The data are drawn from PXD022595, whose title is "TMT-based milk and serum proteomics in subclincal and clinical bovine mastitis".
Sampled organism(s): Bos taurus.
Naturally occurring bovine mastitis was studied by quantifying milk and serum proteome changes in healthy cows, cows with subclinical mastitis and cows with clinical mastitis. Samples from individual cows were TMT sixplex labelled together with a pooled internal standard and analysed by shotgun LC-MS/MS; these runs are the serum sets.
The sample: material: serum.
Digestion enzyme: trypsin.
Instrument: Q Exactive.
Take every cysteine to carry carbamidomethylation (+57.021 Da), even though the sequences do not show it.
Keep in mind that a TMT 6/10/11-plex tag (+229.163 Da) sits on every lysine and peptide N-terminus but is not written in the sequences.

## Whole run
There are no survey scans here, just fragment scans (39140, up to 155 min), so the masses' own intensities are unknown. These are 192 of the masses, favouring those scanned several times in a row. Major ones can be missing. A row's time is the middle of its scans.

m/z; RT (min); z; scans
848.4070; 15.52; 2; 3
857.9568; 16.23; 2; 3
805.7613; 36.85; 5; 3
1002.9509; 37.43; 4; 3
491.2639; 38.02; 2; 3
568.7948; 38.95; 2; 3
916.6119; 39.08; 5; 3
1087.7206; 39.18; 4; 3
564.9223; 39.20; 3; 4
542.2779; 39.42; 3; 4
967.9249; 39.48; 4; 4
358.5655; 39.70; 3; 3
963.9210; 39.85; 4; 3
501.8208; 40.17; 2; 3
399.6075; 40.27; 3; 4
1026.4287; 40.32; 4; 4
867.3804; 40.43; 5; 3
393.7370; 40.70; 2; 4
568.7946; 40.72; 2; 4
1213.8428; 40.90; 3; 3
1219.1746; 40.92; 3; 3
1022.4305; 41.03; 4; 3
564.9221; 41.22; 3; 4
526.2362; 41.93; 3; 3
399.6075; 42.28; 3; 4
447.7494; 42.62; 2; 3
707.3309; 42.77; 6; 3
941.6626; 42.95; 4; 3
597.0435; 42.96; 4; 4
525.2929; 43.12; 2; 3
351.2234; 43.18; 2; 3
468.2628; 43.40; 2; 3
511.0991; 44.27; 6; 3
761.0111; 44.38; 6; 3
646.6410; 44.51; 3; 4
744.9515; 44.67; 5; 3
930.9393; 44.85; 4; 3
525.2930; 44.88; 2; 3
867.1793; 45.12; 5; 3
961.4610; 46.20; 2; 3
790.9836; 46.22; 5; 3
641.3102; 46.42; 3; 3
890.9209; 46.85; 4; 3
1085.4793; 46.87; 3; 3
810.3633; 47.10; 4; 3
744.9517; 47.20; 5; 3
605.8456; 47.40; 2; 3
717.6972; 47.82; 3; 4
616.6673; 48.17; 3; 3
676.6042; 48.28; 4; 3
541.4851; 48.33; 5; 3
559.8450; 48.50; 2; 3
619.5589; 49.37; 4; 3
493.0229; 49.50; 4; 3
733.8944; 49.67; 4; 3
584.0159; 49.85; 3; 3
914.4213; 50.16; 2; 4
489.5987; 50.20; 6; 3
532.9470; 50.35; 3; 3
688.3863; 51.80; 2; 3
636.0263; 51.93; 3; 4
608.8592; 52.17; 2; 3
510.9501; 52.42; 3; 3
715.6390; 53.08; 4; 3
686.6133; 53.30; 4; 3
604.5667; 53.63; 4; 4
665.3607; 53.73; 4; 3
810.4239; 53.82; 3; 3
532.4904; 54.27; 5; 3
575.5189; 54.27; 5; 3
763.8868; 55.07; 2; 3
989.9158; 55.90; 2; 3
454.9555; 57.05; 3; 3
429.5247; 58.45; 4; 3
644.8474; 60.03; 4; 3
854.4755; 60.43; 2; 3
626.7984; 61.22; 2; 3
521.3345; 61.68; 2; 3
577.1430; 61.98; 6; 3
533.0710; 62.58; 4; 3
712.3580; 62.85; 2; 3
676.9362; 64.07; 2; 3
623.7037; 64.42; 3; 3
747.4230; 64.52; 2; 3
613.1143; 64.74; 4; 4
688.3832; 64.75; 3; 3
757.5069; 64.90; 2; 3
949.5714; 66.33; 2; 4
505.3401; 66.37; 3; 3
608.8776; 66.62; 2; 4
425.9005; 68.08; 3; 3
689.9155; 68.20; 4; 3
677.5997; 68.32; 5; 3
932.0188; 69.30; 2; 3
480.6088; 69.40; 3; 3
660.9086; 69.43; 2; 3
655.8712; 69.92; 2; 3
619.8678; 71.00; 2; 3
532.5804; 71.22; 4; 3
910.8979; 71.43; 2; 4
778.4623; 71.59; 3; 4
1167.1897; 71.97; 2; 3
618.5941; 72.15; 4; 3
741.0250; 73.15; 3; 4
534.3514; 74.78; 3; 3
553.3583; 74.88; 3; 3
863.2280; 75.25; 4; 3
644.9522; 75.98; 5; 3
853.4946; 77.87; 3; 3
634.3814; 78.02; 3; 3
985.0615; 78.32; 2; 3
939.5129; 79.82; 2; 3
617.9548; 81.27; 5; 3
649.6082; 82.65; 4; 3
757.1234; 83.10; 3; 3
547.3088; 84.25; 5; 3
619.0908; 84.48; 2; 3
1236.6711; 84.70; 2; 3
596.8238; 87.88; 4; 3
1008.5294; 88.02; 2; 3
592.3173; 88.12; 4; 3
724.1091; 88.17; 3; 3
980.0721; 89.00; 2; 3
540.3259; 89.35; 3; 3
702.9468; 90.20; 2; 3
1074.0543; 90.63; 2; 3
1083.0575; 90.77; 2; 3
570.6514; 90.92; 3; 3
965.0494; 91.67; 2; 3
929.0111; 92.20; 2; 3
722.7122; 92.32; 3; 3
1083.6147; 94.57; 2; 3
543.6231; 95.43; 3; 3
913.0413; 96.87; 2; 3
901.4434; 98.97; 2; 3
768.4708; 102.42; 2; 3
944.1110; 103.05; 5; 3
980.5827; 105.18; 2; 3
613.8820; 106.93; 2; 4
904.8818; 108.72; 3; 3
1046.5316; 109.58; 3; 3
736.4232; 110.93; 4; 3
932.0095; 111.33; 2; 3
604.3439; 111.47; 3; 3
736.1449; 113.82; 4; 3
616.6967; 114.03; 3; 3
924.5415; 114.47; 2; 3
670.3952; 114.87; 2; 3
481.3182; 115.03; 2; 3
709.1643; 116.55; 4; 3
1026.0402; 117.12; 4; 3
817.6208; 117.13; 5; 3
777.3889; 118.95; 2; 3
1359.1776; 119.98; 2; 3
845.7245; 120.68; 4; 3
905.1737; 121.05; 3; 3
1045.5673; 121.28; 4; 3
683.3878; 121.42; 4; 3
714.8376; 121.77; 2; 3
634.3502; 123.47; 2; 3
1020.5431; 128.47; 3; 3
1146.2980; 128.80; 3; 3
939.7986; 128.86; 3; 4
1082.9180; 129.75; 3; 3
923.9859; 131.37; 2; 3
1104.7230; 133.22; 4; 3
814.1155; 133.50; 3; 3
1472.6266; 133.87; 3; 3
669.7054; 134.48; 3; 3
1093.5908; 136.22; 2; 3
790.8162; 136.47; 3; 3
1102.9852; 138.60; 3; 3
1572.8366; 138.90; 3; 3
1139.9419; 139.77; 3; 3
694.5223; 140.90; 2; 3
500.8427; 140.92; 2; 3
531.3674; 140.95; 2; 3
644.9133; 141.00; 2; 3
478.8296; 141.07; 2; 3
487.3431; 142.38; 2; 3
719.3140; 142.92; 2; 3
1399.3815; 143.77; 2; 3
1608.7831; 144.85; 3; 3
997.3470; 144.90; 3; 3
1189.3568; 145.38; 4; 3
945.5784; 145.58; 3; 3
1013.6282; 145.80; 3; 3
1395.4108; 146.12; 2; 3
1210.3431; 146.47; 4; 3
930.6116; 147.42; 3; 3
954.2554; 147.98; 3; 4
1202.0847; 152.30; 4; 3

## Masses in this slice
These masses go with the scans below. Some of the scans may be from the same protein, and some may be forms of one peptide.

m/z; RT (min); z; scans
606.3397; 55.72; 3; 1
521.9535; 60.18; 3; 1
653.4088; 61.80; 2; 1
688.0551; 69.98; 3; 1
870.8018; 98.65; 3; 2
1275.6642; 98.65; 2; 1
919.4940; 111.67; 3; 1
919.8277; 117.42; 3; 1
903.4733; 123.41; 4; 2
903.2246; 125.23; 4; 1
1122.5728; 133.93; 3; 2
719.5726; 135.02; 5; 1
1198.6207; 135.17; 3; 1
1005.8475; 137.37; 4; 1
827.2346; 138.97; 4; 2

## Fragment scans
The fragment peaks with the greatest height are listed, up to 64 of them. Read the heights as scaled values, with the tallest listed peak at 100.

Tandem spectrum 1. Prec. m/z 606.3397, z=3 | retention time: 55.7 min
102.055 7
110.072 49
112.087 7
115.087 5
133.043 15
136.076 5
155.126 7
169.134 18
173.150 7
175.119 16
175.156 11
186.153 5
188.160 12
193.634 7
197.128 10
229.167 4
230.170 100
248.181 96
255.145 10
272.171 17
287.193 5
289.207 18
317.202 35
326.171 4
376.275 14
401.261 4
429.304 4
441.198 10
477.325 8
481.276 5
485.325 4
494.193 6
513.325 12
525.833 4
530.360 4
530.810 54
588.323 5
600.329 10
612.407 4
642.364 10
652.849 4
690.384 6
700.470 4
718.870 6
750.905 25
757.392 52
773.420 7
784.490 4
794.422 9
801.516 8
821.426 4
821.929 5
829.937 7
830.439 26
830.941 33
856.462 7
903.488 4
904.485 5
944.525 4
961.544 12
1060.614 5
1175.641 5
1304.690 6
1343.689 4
Fragment ions:
imm. E	102.06
imm. R-NH3	112.09
imm. C(cam)	133.04
y1	175.12
tag ion	230.17
y2-NH3	255.15
y2	272.17
a1	289.21
b1	317.20
internal PVE	326.17
y5++	401.26
internal PVED	441.20
y6++	481.28
a3	485.33
b3	513.33
y7++	530.81
y8++	588.32
precursor-H2O+++	600.33
y3-NH3	612.41
b4	642.36
y9++	652.85
internal CTAK	690.38
y4	700.47
y11++	750.91
b5	757.39
b10++	773.42
y5-NH3	784.49
y5	801.52
b6	856.46
y6-NH3	944.53
y6	961.54
y7	1060.61
y8	1175.64
y9	1304.69
Possible sequences:
1. SPVEDVCTAKPR	99%
Source protein: Antithrombin-III (SERPINC1, P41361)

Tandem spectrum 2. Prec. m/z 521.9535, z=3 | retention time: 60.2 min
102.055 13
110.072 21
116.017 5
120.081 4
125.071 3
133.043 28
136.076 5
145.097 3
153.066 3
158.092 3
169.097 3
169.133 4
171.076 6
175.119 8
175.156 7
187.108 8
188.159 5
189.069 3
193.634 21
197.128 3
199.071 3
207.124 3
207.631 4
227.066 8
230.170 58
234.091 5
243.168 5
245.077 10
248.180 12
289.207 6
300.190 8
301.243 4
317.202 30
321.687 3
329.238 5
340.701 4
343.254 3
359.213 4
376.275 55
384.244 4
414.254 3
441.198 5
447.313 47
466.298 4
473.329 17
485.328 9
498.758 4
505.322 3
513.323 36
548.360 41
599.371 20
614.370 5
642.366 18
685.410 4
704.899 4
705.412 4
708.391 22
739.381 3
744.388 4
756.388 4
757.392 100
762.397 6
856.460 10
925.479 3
Compared with scan 1, the neutral mass is about 253.16 Da lighter. Shared peaks include scan 1's b1, b3, b4, b5 and b6. Shifted by that mass: that scan's y4 to 447.31 (y2 here), y5 to 548.36 (y3 here), y6 to 708.39 (y4 here).
Fragment ions:
imm. E	102.06
imm. C(cam)	133.04
internal PV-CO	169.13
internal PV	197.13
internal ED-H2O	227.07
tag ion	230.17
internal ED	245.08
a1	289.21
b1	317.20
y1	376.28
b2	414.25
internal PVED	441.20
y2	447.31
a3	485.33
b3	513.32
y3	548.36
a4	614.37
b4	642.37
y4	708.39
b5-H2O	739.38
b5	757.39
b6	856.46
Possible sequences:
1. SPVEDVCTAK	99%
Source protein: Antithrombin-III (SERPINC1, P41361)

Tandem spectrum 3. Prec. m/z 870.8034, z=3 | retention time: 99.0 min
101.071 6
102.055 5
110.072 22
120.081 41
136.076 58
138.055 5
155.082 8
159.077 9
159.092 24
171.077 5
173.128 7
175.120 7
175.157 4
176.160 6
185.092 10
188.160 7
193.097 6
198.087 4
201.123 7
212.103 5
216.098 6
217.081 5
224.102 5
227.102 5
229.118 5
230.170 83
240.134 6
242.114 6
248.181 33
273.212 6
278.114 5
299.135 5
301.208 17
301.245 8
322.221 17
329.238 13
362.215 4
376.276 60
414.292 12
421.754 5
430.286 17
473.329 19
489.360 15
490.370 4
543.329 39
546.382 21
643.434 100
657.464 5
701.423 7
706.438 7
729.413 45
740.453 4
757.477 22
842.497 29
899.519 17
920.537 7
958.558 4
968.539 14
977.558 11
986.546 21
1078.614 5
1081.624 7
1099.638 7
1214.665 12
Fragment ions:
imm. E	102.06
imm. Y	136.08
internal PG	155.08
internal TG	159.08
imm. W	159.09
internal SI-CO	173.13
internal SI	201.12
internal NP	212.10
internal ID	229.12
tag ion	230.17
a1	273.21
internal YN	278.11
b1	301.21
y4++	322.22
y1	376.28
b2	414.29
y2	489.36
b3	543.33
y3	546.38
y4	643.43
a4	701.42
b4	729.41
y5-NH3	740.45
y5	757.48
b5	842.50
b6	899.52
y6	920.54
a7	958.56
b7-H2O	968.54
y7	977.56
b7	986.55
y8	1078.61
b8-H2O	1081.62
b8	1099.64
b9	1214.67
Possible sequences:
1. ALEWLGSIDSSGSTGYNPGLK	90%
Source protein: Ig heavy chain variable region (A0A6B9SBN1)

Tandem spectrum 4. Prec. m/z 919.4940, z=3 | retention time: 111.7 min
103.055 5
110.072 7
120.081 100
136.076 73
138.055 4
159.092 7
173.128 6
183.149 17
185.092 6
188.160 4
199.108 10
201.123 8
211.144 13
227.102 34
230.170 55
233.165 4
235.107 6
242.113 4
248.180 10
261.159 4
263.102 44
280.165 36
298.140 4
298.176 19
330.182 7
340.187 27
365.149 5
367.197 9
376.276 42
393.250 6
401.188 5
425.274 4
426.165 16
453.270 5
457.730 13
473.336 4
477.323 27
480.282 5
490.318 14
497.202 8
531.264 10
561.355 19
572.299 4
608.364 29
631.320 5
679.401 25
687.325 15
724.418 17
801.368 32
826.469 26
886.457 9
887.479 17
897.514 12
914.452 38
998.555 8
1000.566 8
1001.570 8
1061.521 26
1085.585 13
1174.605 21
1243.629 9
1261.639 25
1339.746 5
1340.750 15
Fragment ions:
imm. F	120.08
internal LS-CO	173.13
internal PL-CO	183.15
internal SP	185.09
internal LS	201.12
internal PL	211.14
tag ion	230.17
internal IF-CO	233.17
internal IF	261.16
internal LSP-H2O	280.17
internal LSP	298.18
y1	376.28
y2	477.32
b3	572.30
y3	608.36
y4	679.40
b4	687.33
b5	801.37
y5	826.47
a6	886.46
y6	897.51
b6	914.45
y7	998.56
b7	1061.52
y8	1085.59
b8	1174.61
b9-H2O	1243.63
b9	1261.64
Possible sequences:
1. NNNDNIFLSPLSISTAFAMTK	99%
Source protein: Antithrombin-III (SERPINC1, P41361)

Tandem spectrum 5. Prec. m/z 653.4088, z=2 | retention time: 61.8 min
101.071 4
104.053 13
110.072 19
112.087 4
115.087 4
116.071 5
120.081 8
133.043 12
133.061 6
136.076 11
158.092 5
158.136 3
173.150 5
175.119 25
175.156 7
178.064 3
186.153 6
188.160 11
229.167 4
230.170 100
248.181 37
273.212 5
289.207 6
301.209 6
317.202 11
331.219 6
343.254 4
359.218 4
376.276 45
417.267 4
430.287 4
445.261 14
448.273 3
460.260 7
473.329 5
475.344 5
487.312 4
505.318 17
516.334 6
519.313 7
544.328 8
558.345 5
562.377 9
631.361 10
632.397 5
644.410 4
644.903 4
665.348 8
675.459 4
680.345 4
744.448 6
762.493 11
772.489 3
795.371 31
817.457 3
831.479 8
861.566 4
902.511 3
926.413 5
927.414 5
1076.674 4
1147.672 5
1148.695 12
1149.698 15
Fragment ions:
imm. Q	101.07
tag ion	230.17
a1	289.21
b1	317.20
y1	376.28
a2	417.27
b2	445.26
y2	475.34
a3	516.33
b3	544.33
y3	562.38
b4	631.36
precursor-H2O++	644.41
precursor-NH3++	644.90
y4	675.46
b5	744.45
y5	762.49
b6	831.48
y6	861.57
Possible sequences:
1. SQVSLSVK	99%
Source protein: Ig heavy chain variable region (A0A6B9SBN1)

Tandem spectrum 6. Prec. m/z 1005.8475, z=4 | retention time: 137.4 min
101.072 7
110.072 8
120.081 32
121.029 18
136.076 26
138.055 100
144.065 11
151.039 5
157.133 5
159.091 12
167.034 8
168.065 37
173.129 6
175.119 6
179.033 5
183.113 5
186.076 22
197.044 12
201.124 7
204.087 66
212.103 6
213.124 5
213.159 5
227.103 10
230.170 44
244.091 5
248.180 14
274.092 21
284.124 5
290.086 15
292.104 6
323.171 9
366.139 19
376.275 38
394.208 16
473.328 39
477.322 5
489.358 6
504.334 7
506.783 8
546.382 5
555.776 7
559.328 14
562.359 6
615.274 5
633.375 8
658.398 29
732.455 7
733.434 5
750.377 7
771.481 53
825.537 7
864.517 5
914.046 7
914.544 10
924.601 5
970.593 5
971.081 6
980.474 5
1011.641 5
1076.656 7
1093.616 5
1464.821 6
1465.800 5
Fragment ions:
imm. Q	101.07
imm. F	120.08
imm. Y	136.08
imm. W	159.09
tag ion	230.17
internal PPQ	323.17
y1	376.28
internal PPQA	394.21
b3	559.33
y2	562.36
b4	658.40
y4	732.46
b5	771.48
y10++	864.52
y11++	914.05
y11++ isotope	914.54
y12++	970.59
y14++	1076.66
Possible sequences:
1. ITDVIPPQAINEFTVLVLVNTIYFKGLWK as its M+1 isotope	85%
2. none of these	15%
Source protein: Antithrombin-III (SERPINC1, P41361)

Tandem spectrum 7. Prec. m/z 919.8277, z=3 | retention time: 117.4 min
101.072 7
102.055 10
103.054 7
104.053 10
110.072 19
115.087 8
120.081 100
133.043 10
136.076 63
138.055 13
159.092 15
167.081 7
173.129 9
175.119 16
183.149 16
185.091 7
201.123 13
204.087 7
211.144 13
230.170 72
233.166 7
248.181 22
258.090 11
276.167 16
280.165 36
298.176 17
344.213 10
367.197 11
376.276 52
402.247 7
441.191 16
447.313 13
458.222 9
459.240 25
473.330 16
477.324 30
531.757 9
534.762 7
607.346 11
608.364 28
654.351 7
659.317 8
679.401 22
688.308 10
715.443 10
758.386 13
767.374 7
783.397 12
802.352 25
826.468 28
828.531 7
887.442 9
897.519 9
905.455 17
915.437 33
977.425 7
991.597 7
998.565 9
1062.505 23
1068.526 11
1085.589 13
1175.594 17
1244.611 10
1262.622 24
Compared with scan 4, the neutral mass is about 1.00 Da heavier. Shared peaks include that scan's y1, y2, y3, y4, y5 and y8. Shifted by that mass: scan 4's b5 to 802.35, b6 to 915.44, b7 to 1062.51, b8 to 1175.59, b9 to 1262.62.
Fragment ions:
imm. M	104.05
imm. F	120.08
internal SP-H2O	167.08
internal LS-CO	173.13
internal PL-CO	183.15
internal SP	185.09
internal LS	201.12
internal PL	211.14
tag ion	230.17
internal LSP-H2O	280.17
internal LSP	298.18
b1	344.21
y1	376.28
b2	459.24
y2	477.32
y3	608.36
y4	679.40
b4	688.31
b5	802.35
y5	826.47
a6	887.44
b6	915.44
b7	1062.51
y8	1085.59
b8	1175.59
b9-H2O	1244.61
b9	1262.62
Possible sequences:
1. NN(+0.98)NDNIFLSPLSISTAFAMTK	90%
2. N(+0.98)NNDNIFLSPLSISTAFAMTK	5%
Source protein: Antithrombin-III (SERPINC1, P41361)

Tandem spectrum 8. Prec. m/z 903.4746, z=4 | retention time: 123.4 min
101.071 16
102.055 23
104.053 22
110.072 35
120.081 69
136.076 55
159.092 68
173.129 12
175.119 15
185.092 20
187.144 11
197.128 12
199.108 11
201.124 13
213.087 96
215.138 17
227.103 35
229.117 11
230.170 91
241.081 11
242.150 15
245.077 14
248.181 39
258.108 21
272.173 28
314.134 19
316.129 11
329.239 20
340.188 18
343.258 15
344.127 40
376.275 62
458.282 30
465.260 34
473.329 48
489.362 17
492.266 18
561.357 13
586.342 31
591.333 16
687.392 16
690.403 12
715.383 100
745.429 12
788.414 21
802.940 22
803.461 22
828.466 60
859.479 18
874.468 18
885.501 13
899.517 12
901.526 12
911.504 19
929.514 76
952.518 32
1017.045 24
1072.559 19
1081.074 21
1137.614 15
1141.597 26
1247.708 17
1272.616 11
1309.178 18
Fragment ions:
imm. Q	101.07
imm. E	102.06
imm. M	104.05
imm. H	110.07
imm. W	159.09
y1	175.12
tag ion	230.17
y2	272.17
internal TPD	314.13
b1	329.24
internal PDM	344.13
b2	458.28
y4-CH4SO	492.27
b3	586.34
y5-CH4SO	591.33
a4	687.39
y6-CH4SO	690.40
b4	715.38
b5	828.47
a6	901.53
b6-H2O	911.50
b6	929.51
b8	1141.60
y11-CH4SO	1247.71
Possible sequences:
1. VEQELTPDMLQEWLDELTETLLVVHM(+15.99)PR as its M+1 isotope	75%
2. VEQELTPDM(+15.99)LQEWLDELTETLLVVHMPR as its M+1 isotope	10%
3. none of these	15%
Source protein: Antithrombin-III (SERPINC1, P41361)

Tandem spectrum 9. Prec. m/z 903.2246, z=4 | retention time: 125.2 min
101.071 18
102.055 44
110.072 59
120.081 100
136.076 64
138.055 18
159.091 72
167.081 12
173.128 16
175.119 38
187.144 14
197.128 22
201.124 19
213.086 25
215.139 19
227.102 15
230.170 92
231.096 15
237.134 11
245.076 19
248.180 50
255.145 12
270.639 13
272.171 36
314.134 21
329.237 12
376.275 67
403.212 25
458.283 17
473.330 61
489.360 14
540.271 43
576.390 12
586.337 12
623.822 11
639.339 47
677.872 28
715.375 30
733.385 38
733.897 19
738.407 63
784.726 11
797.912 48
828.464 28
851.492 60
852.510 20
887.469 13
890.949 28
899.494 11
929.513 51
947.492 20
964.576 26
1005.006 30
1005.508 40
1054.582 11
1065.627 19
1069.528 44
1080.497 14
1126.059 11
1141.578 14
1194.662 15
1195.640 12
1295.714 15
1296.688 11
Fragment ions:
imm. Q	101.07
imm. E	102.06
imm. H	110.07
imm. W	159.09
y1	175.12
tag ion	230.17
y2-NH3	255.15
y4++	270.64
y2	272.17
internal TPD	314.13
b1	329.24
y3	403.21
b2	458.28
y4	540.27
b3	586.34
y5	639.34
b4	715.38
y6	738.41
b5	828.46
y7	851.49
b6	929.51
y8	964.58
y9	1065.63
y10	1194.66
y11	1295.71
Possible sequences:
1. VEQELTPDM(+15.99)LQEWLDELTETLLVVHMPR	85%
2. none of these	15%
Source protein: Antithrombin-III (SERPINC1, P41361)

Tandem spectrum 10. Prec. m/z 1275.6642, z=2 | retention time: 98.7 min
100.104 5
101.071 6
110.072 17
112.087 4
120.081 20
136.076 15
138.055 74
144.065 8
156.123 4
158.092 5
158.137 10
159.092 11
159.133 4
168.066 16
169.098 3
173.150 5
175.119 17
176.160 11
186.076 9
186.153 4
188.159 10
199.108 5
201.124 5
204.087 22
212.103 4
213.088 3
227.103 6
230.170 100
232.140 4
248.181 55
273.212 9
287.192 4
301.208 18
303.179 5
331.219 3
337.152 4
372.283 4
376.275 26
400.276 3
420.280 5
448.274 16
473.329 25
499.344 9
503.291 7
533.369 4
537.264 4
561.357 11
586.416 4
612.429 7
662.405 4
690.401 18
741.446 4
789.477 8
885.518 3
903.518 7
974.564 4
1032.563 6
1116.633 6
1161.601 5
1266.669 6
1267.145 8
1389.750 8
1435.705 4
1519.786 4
Fragment ions:
imm. R-NH3	112.09
imm. F	120.08
y1-NH3	158.09
y1	175.12
tag ion	230.17
y2	232.14
a1	273.21
b1	301.21
y3	303.18
a2	420.28
b2	448.27
y5	503.29
a3	533.37
b3	561.36
a4	662.41
b4	690.40
b5	789.48
b6-H2O	885.52
b6	903.52
y10	974.56
b7	1032.56
y12	1116.63
b8	1161.60
precursor-H2O++	1266.67
precursor-NH3++	1267.15
y15	1389.75
Possible sequences:
1. AFLEVNEEGSEAAASTVISIAGR	99%
Source protein: Antithrombin-III (SERPINC1, P41361)

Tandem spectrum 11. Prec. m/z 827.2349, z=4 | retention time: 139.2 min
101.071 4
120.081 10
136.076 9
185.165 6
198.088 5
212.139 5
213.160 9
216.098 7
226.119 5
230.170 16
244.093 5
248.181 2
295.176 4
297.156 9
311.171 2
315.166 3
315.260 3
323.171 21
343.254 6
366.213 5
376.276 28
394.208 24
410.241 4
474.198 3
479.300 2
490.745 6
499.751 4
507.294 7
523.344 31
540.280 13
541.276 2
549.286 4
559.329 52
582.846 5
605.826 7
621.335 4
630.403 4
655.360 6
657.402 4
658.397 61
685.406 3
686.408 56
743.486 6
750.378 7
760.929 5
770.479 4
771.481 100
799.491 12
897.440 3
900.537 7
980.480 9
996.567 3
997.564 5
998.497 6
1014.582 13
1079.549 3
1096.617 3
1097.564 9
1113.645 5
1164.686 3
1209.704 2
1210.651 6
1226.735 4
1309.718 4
Fragment ions:
imm. Q	101.07
imm. F	120.08
imm. Y	136.08
internal VI-CO	185.17
internal NT-H2O	198.09
internal VI	213.16
internal NT	216.10
internal PQ	226.12
tag ion	230.17
internal NE	244.09
internal PQA	297.16
internal VNT	315.17
a1	315.26
internal PPQ	323.17
b1	343.25
y1	376.28
internal PPQA	394.21
internal PQAI	410.24
internal PPQAI	507.29
y2	523.34
b3	559.33
internal PPQAIN	621.34
a4	630.40
b4	658.40
y3	686.41
a5	743.49
b5	771.48
y4	799.49
y5	900.54
y6-H2O	996.57
y6-NH3	997.56
y6	1014.58
y7-NH3	1096.62
y7	1113.65
b9	1164.69
y8-NH3	1209.70
y8	1226.74
Possible sequences:
1. ITDVIPPQAINEFTVLVLVNTIYFK	99%
Source protein: Antithrombin-III (SERPINC1, P41361)

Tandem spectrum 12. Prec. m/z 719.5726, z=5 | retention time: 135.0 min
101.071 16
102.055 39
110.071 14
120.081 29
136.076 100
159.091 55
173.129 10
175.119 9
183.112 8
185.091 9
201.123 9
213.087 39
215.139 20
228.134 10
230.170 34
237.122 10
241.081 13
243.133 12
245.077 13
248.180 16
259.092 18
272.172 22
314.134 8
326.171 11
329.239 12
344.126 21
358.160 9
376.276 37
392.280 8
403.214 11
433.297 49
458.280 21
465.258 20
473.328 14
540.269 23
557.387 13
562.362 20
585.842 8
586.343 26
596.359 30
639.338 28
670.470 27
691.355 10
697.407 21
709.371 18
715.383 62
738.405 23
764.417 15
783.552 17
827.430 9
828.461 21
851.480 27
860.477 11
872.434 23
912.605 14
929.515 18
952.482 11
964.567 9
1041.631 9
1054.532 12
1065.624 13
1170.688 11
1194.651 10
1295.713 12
Compared with scan 9, the neutral mass is about 16.04 Da lighter. The peaks in common include scan 9's y4, y5, y6, y7, y8, y9, y10 and y11.
Fragment ions:
imm. Q	101.07
imm. E	102.06
imm. H	110.07
imm. W	159.09
y1	175.12
tag ion	230.17
y2	272.17
internal TPD	314.13
b1	329.24
internal PDM	344.13
internal LDE	358.16
y3	403.21
b2	458.28
y4	540.27
b3	586.34
y5	639.34
b4	715.38
y6	738.41
b5	828.46
y7	851.48
b6	929.52
y8	964.57
y9	1065.62
y10	1194.65
y11	1295.71
Possible sequences:
1. VEQELTPDMLQEWLDELTETLLVVHMPR	99%
Source protein: Antithrombin-III (SERPINC1, P41361)

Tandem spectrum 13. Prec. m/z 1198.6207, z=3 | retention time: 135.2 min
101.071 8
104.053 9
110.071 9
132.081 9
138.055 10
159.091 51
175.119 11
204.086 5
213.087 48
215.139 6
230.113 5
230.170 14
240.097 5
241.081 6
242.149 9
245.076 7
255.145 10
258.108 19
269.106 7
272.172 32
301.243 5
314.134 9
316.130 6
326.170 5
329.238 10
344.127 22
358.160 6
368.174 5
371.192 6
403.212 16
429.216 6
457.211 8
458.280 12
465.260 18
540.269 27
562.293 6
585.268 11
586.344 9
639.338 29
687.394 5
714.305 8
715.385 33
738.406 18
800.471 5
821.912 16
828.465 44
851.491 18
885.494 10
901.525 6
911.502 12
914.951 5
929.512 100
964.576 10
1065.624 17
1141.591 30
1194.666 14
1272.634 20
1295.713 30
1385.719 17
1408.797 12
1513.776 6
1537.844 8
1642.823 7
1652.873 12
Same neutral mass as scan 12, in a different charge state and at about the same time. Recurring here: that scan's y4, y5, y6, y7, y8, y9, y10 and y11.
Fragment ions:
imm. Q	101.07
imm. M	104.05
imm. H	110.07
imm. W	159.09
y1	175.12
internal PD	213.09
internal LT	215.14
internal EQ-CO	230.11
tag ion	230.17
internal EQ-H2O	240.10
internal LQ	242.15
internal DE	245.08
y2-NH3	255.15
internal EQ	258.11
internal HM	269.11
y2	272.17
a1	301.24
internal TPD	314.13
internal EW	316.13
b1	329.24
internal PDM	344.13
internal LDE	358.16
internal VHM	368.17
internal QEL	371.19
y3	403.21
internal EWL	429.22
internal PDML	457.21
b2	458.28
y4	540.27
internal PDMLQ	585.27
b3	586.34
y5	639.34
b4	715.39
y6	738.41
a5	800.47
b5	828.47
y7	851.49
a6	901.53
b6-H2O	911.50
b6	929.51
y8	964.58
y9	1065.62
b8	1141.59
y10	1194.67
b9	1272.63
y11	1295.71
b10	1385.72
y12	1408.80
b11	1513.78
y13	1537.84
b12	1642.82
y14	1652.87
Possible sequences:
1. VEQELTPDMLQEWLDELTETLLVVHMPR	99%
Source protein: Antithrombin-III (SERPINC1, P41361)

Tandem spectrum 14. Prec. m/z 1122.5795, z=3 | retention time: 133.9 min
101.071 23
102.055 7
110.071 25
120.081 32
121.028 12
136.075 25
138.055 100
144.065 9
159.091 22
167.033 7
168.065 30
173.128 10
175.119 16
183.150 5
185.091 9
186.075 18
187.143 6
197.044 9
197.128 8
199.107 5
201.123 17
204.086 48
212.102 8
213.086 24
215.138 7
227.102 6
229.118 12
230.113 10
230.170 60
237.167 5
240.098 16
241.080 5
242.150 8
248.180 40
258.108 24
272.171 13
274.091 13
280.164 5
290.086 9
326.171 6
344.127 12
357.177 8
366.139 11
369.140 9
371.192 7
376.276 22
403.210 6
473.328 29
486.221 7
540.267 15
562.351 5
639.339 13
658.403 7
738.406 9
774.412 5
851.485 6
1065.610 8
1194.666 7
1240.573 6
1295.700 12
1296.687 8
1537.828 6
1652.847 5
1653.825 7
Relative to scan 12, the neutral mass is about 228.11 Da lighter. Shared peaks include that scan's y3, y4, y5, y6, y7, y9, y10 and y11.
Fragment ions:
imm. Q	101.07
imm. E	102.06
imm. H	110.07
imm. W	159.09
y1	175.12
tag ion	230.17
y2	272.17
y3	403.21
y4	540.27
y5	639.34
y6	738.41
y7	851.49
y9	1065.61
y10	1194.67
y11	1295.70
y13	1537.83
y14	1652.85
Possible sequences:
1. QELTPDMLQEWLDELTETLLVVHMPR	90%
Source protein: Antithrombin-III (SERPINC1, P41361)

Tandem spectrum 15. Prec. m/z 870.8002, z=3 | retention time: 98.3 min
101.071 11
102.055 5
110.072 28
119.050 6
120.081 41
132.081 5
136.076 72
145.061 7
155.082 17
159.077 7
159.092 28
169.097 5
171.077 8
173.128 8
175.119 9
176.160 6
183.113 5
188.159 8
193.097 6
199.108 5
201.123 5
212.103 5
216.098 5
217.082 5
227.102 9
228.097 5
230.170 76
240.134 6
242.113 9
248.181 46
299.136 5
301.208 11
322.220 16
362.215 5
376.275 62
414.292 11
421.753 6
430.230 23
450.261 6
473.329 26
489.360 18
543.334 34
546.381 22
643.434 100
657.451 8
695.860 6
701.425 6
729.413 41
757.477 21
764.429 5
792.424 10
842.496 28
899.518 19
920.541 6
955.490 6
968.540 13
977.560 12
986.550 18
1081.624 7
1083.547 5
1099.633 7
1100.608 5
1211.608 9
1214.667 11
The same precursor as scan 3. Shared peaks include scan 3's y1, y2, y3, y4, y4++, y5, y6 and y7.
Fragment ions:
imm. E	102.06
imm. Y	136.08
internal GS	145.06
internal PG	155.08
internal TG	159.08
imm. W	159.09
internal SI-CO	173.13
internal SI-H2O	183.11
internal SI	201.12
internal NP	212.10
tag ion	230.17
b1	301.21
y4++	322.22
y1	376.28
b2	414.29
y2	489.36
b3	543.33
y3	546.38
y4	643.43
b4	729.41
y5	757.48
b5	842.50
b6	899.52
y6	920.54
b7-H2O	968.54
y7	977.56
b7	986.55
b8-H2O	1081.62
b8	1099.63
b9	1214.67
Possible sequences:
1. ALEWLGSIDSSGSTGYNPGLK	99%
Source protein: Ig heavy chain variable region (A0A6B9SBN1)

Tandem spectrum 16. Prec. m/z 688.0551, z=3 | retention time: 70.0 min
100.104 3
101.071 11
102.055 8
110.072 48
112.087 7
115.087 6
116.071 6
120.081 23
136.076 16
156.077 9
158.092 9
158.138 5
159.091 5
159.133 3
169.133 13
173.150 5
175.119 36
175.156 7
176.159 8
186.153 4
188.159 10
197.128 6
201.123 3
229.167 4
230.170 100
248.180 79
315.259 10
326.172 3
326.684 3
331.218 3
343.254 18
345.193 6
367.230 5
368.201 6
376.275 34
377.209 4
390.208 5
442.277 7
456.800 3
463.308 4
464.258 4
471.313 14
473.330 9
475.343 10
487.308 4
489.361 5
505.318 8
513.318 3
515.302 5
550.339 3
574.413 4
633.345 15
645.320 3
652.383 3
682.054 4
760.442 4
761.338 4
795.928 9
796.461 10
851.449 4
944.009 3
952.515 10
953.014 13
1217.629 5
Fragment ions:
imm. Q	101.07
imm. E	102.06
imm. R-NH3	112.09
imm. F	120.08
y1-NH3	158.09
y1	175.12
tag ion	230.17
a1	315.26
internal PLD	326.17
b1	343.25
y3	390.21
b2	471.31
y9++	633.35
precursor-NH3+++	682.05
y12++	795.93
b5	796.46
y13-NH3++	851.45
b13++	944.01
Possible sequences:
1. LQPLDFKGNAEQSR as its M+1 isotope	40%
2. none of these	60%
Source protein: Antithrombin-III (SERPINC1, P41361), if the peptide is right

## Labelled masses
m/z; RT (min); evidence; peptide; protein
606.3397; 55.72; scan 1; SPVEDVCTAKPR; SERPINC1
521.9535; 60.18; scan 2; SPVEDVCTAK; SERPINC1
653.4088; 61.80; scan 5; SQVSLSVK; Ig heavy chain variable region (A0A6B9SBN1)
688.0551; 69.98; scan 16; LQPLDFKGNAEQSR as its M+1 isotope (only a guess); SERPINC1, if the peptide is right
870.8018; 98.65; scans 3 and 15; ALEWLGSIDSSGSTGYNPGLK; Ig heavy chain variable region (A0A6B9SBN1)
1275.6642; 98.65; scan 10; AFLEVNEEGSEAAASTVISIAGR; SERPINC1
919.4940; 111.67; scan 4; NNNDNIFLSPLSISTAFAMTK; SERPINC1
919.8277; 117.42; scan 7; NN(+0.98)NDNIFLSPLSISTAFAMTK (site uncertain); SERPINC1
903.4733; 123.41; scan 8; VEQELTPDMLQEWLDELTETLLVVHM(+15.99)PR as its M+1 isotope (site uncertain); SERPINC1
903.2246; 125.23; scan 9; VEQELTPDM(+15.99)LQEWLDELTETLLVVHMPR; SERPINC1
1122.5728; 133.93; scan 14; QELTPDMLQEWLDELTETLLVVHMPR; SERPINC1
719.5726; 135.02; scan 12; VEQELTPDMLQEWLDELTETLLVVHMPR; SERPINC1
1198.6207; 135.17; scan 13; VEQELTPDMLQEWLDELTETLLVVHMPR; SERPINC1
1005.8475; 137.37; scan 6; ITDVIPPQAINEFTVLVLVNTIYFKGLWK as its M+1 isotope; SERPINC1
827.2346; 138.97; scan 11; ITDVIPPQAINEFTVLVLVNTIYFK; SERPINC1

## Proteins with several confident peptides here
- Scans 1, 2, 4, 6, 7, 8, 9, 10, 11, 12, 13 and 14: 8 peptides of Antithrombin-III (SERPINC1, P41361). These scans cover residues 35-46, 104-124, 231-259, 328-355 and 404-426 of its 465 residues. Scan 16 may belong here too.
- Scans 3, 5 and 15: 2 peptides of Ig heavy chain variable region (A0A6B9SBN1). These scans cover residues 44-64 and 76-83 of its 168 residues.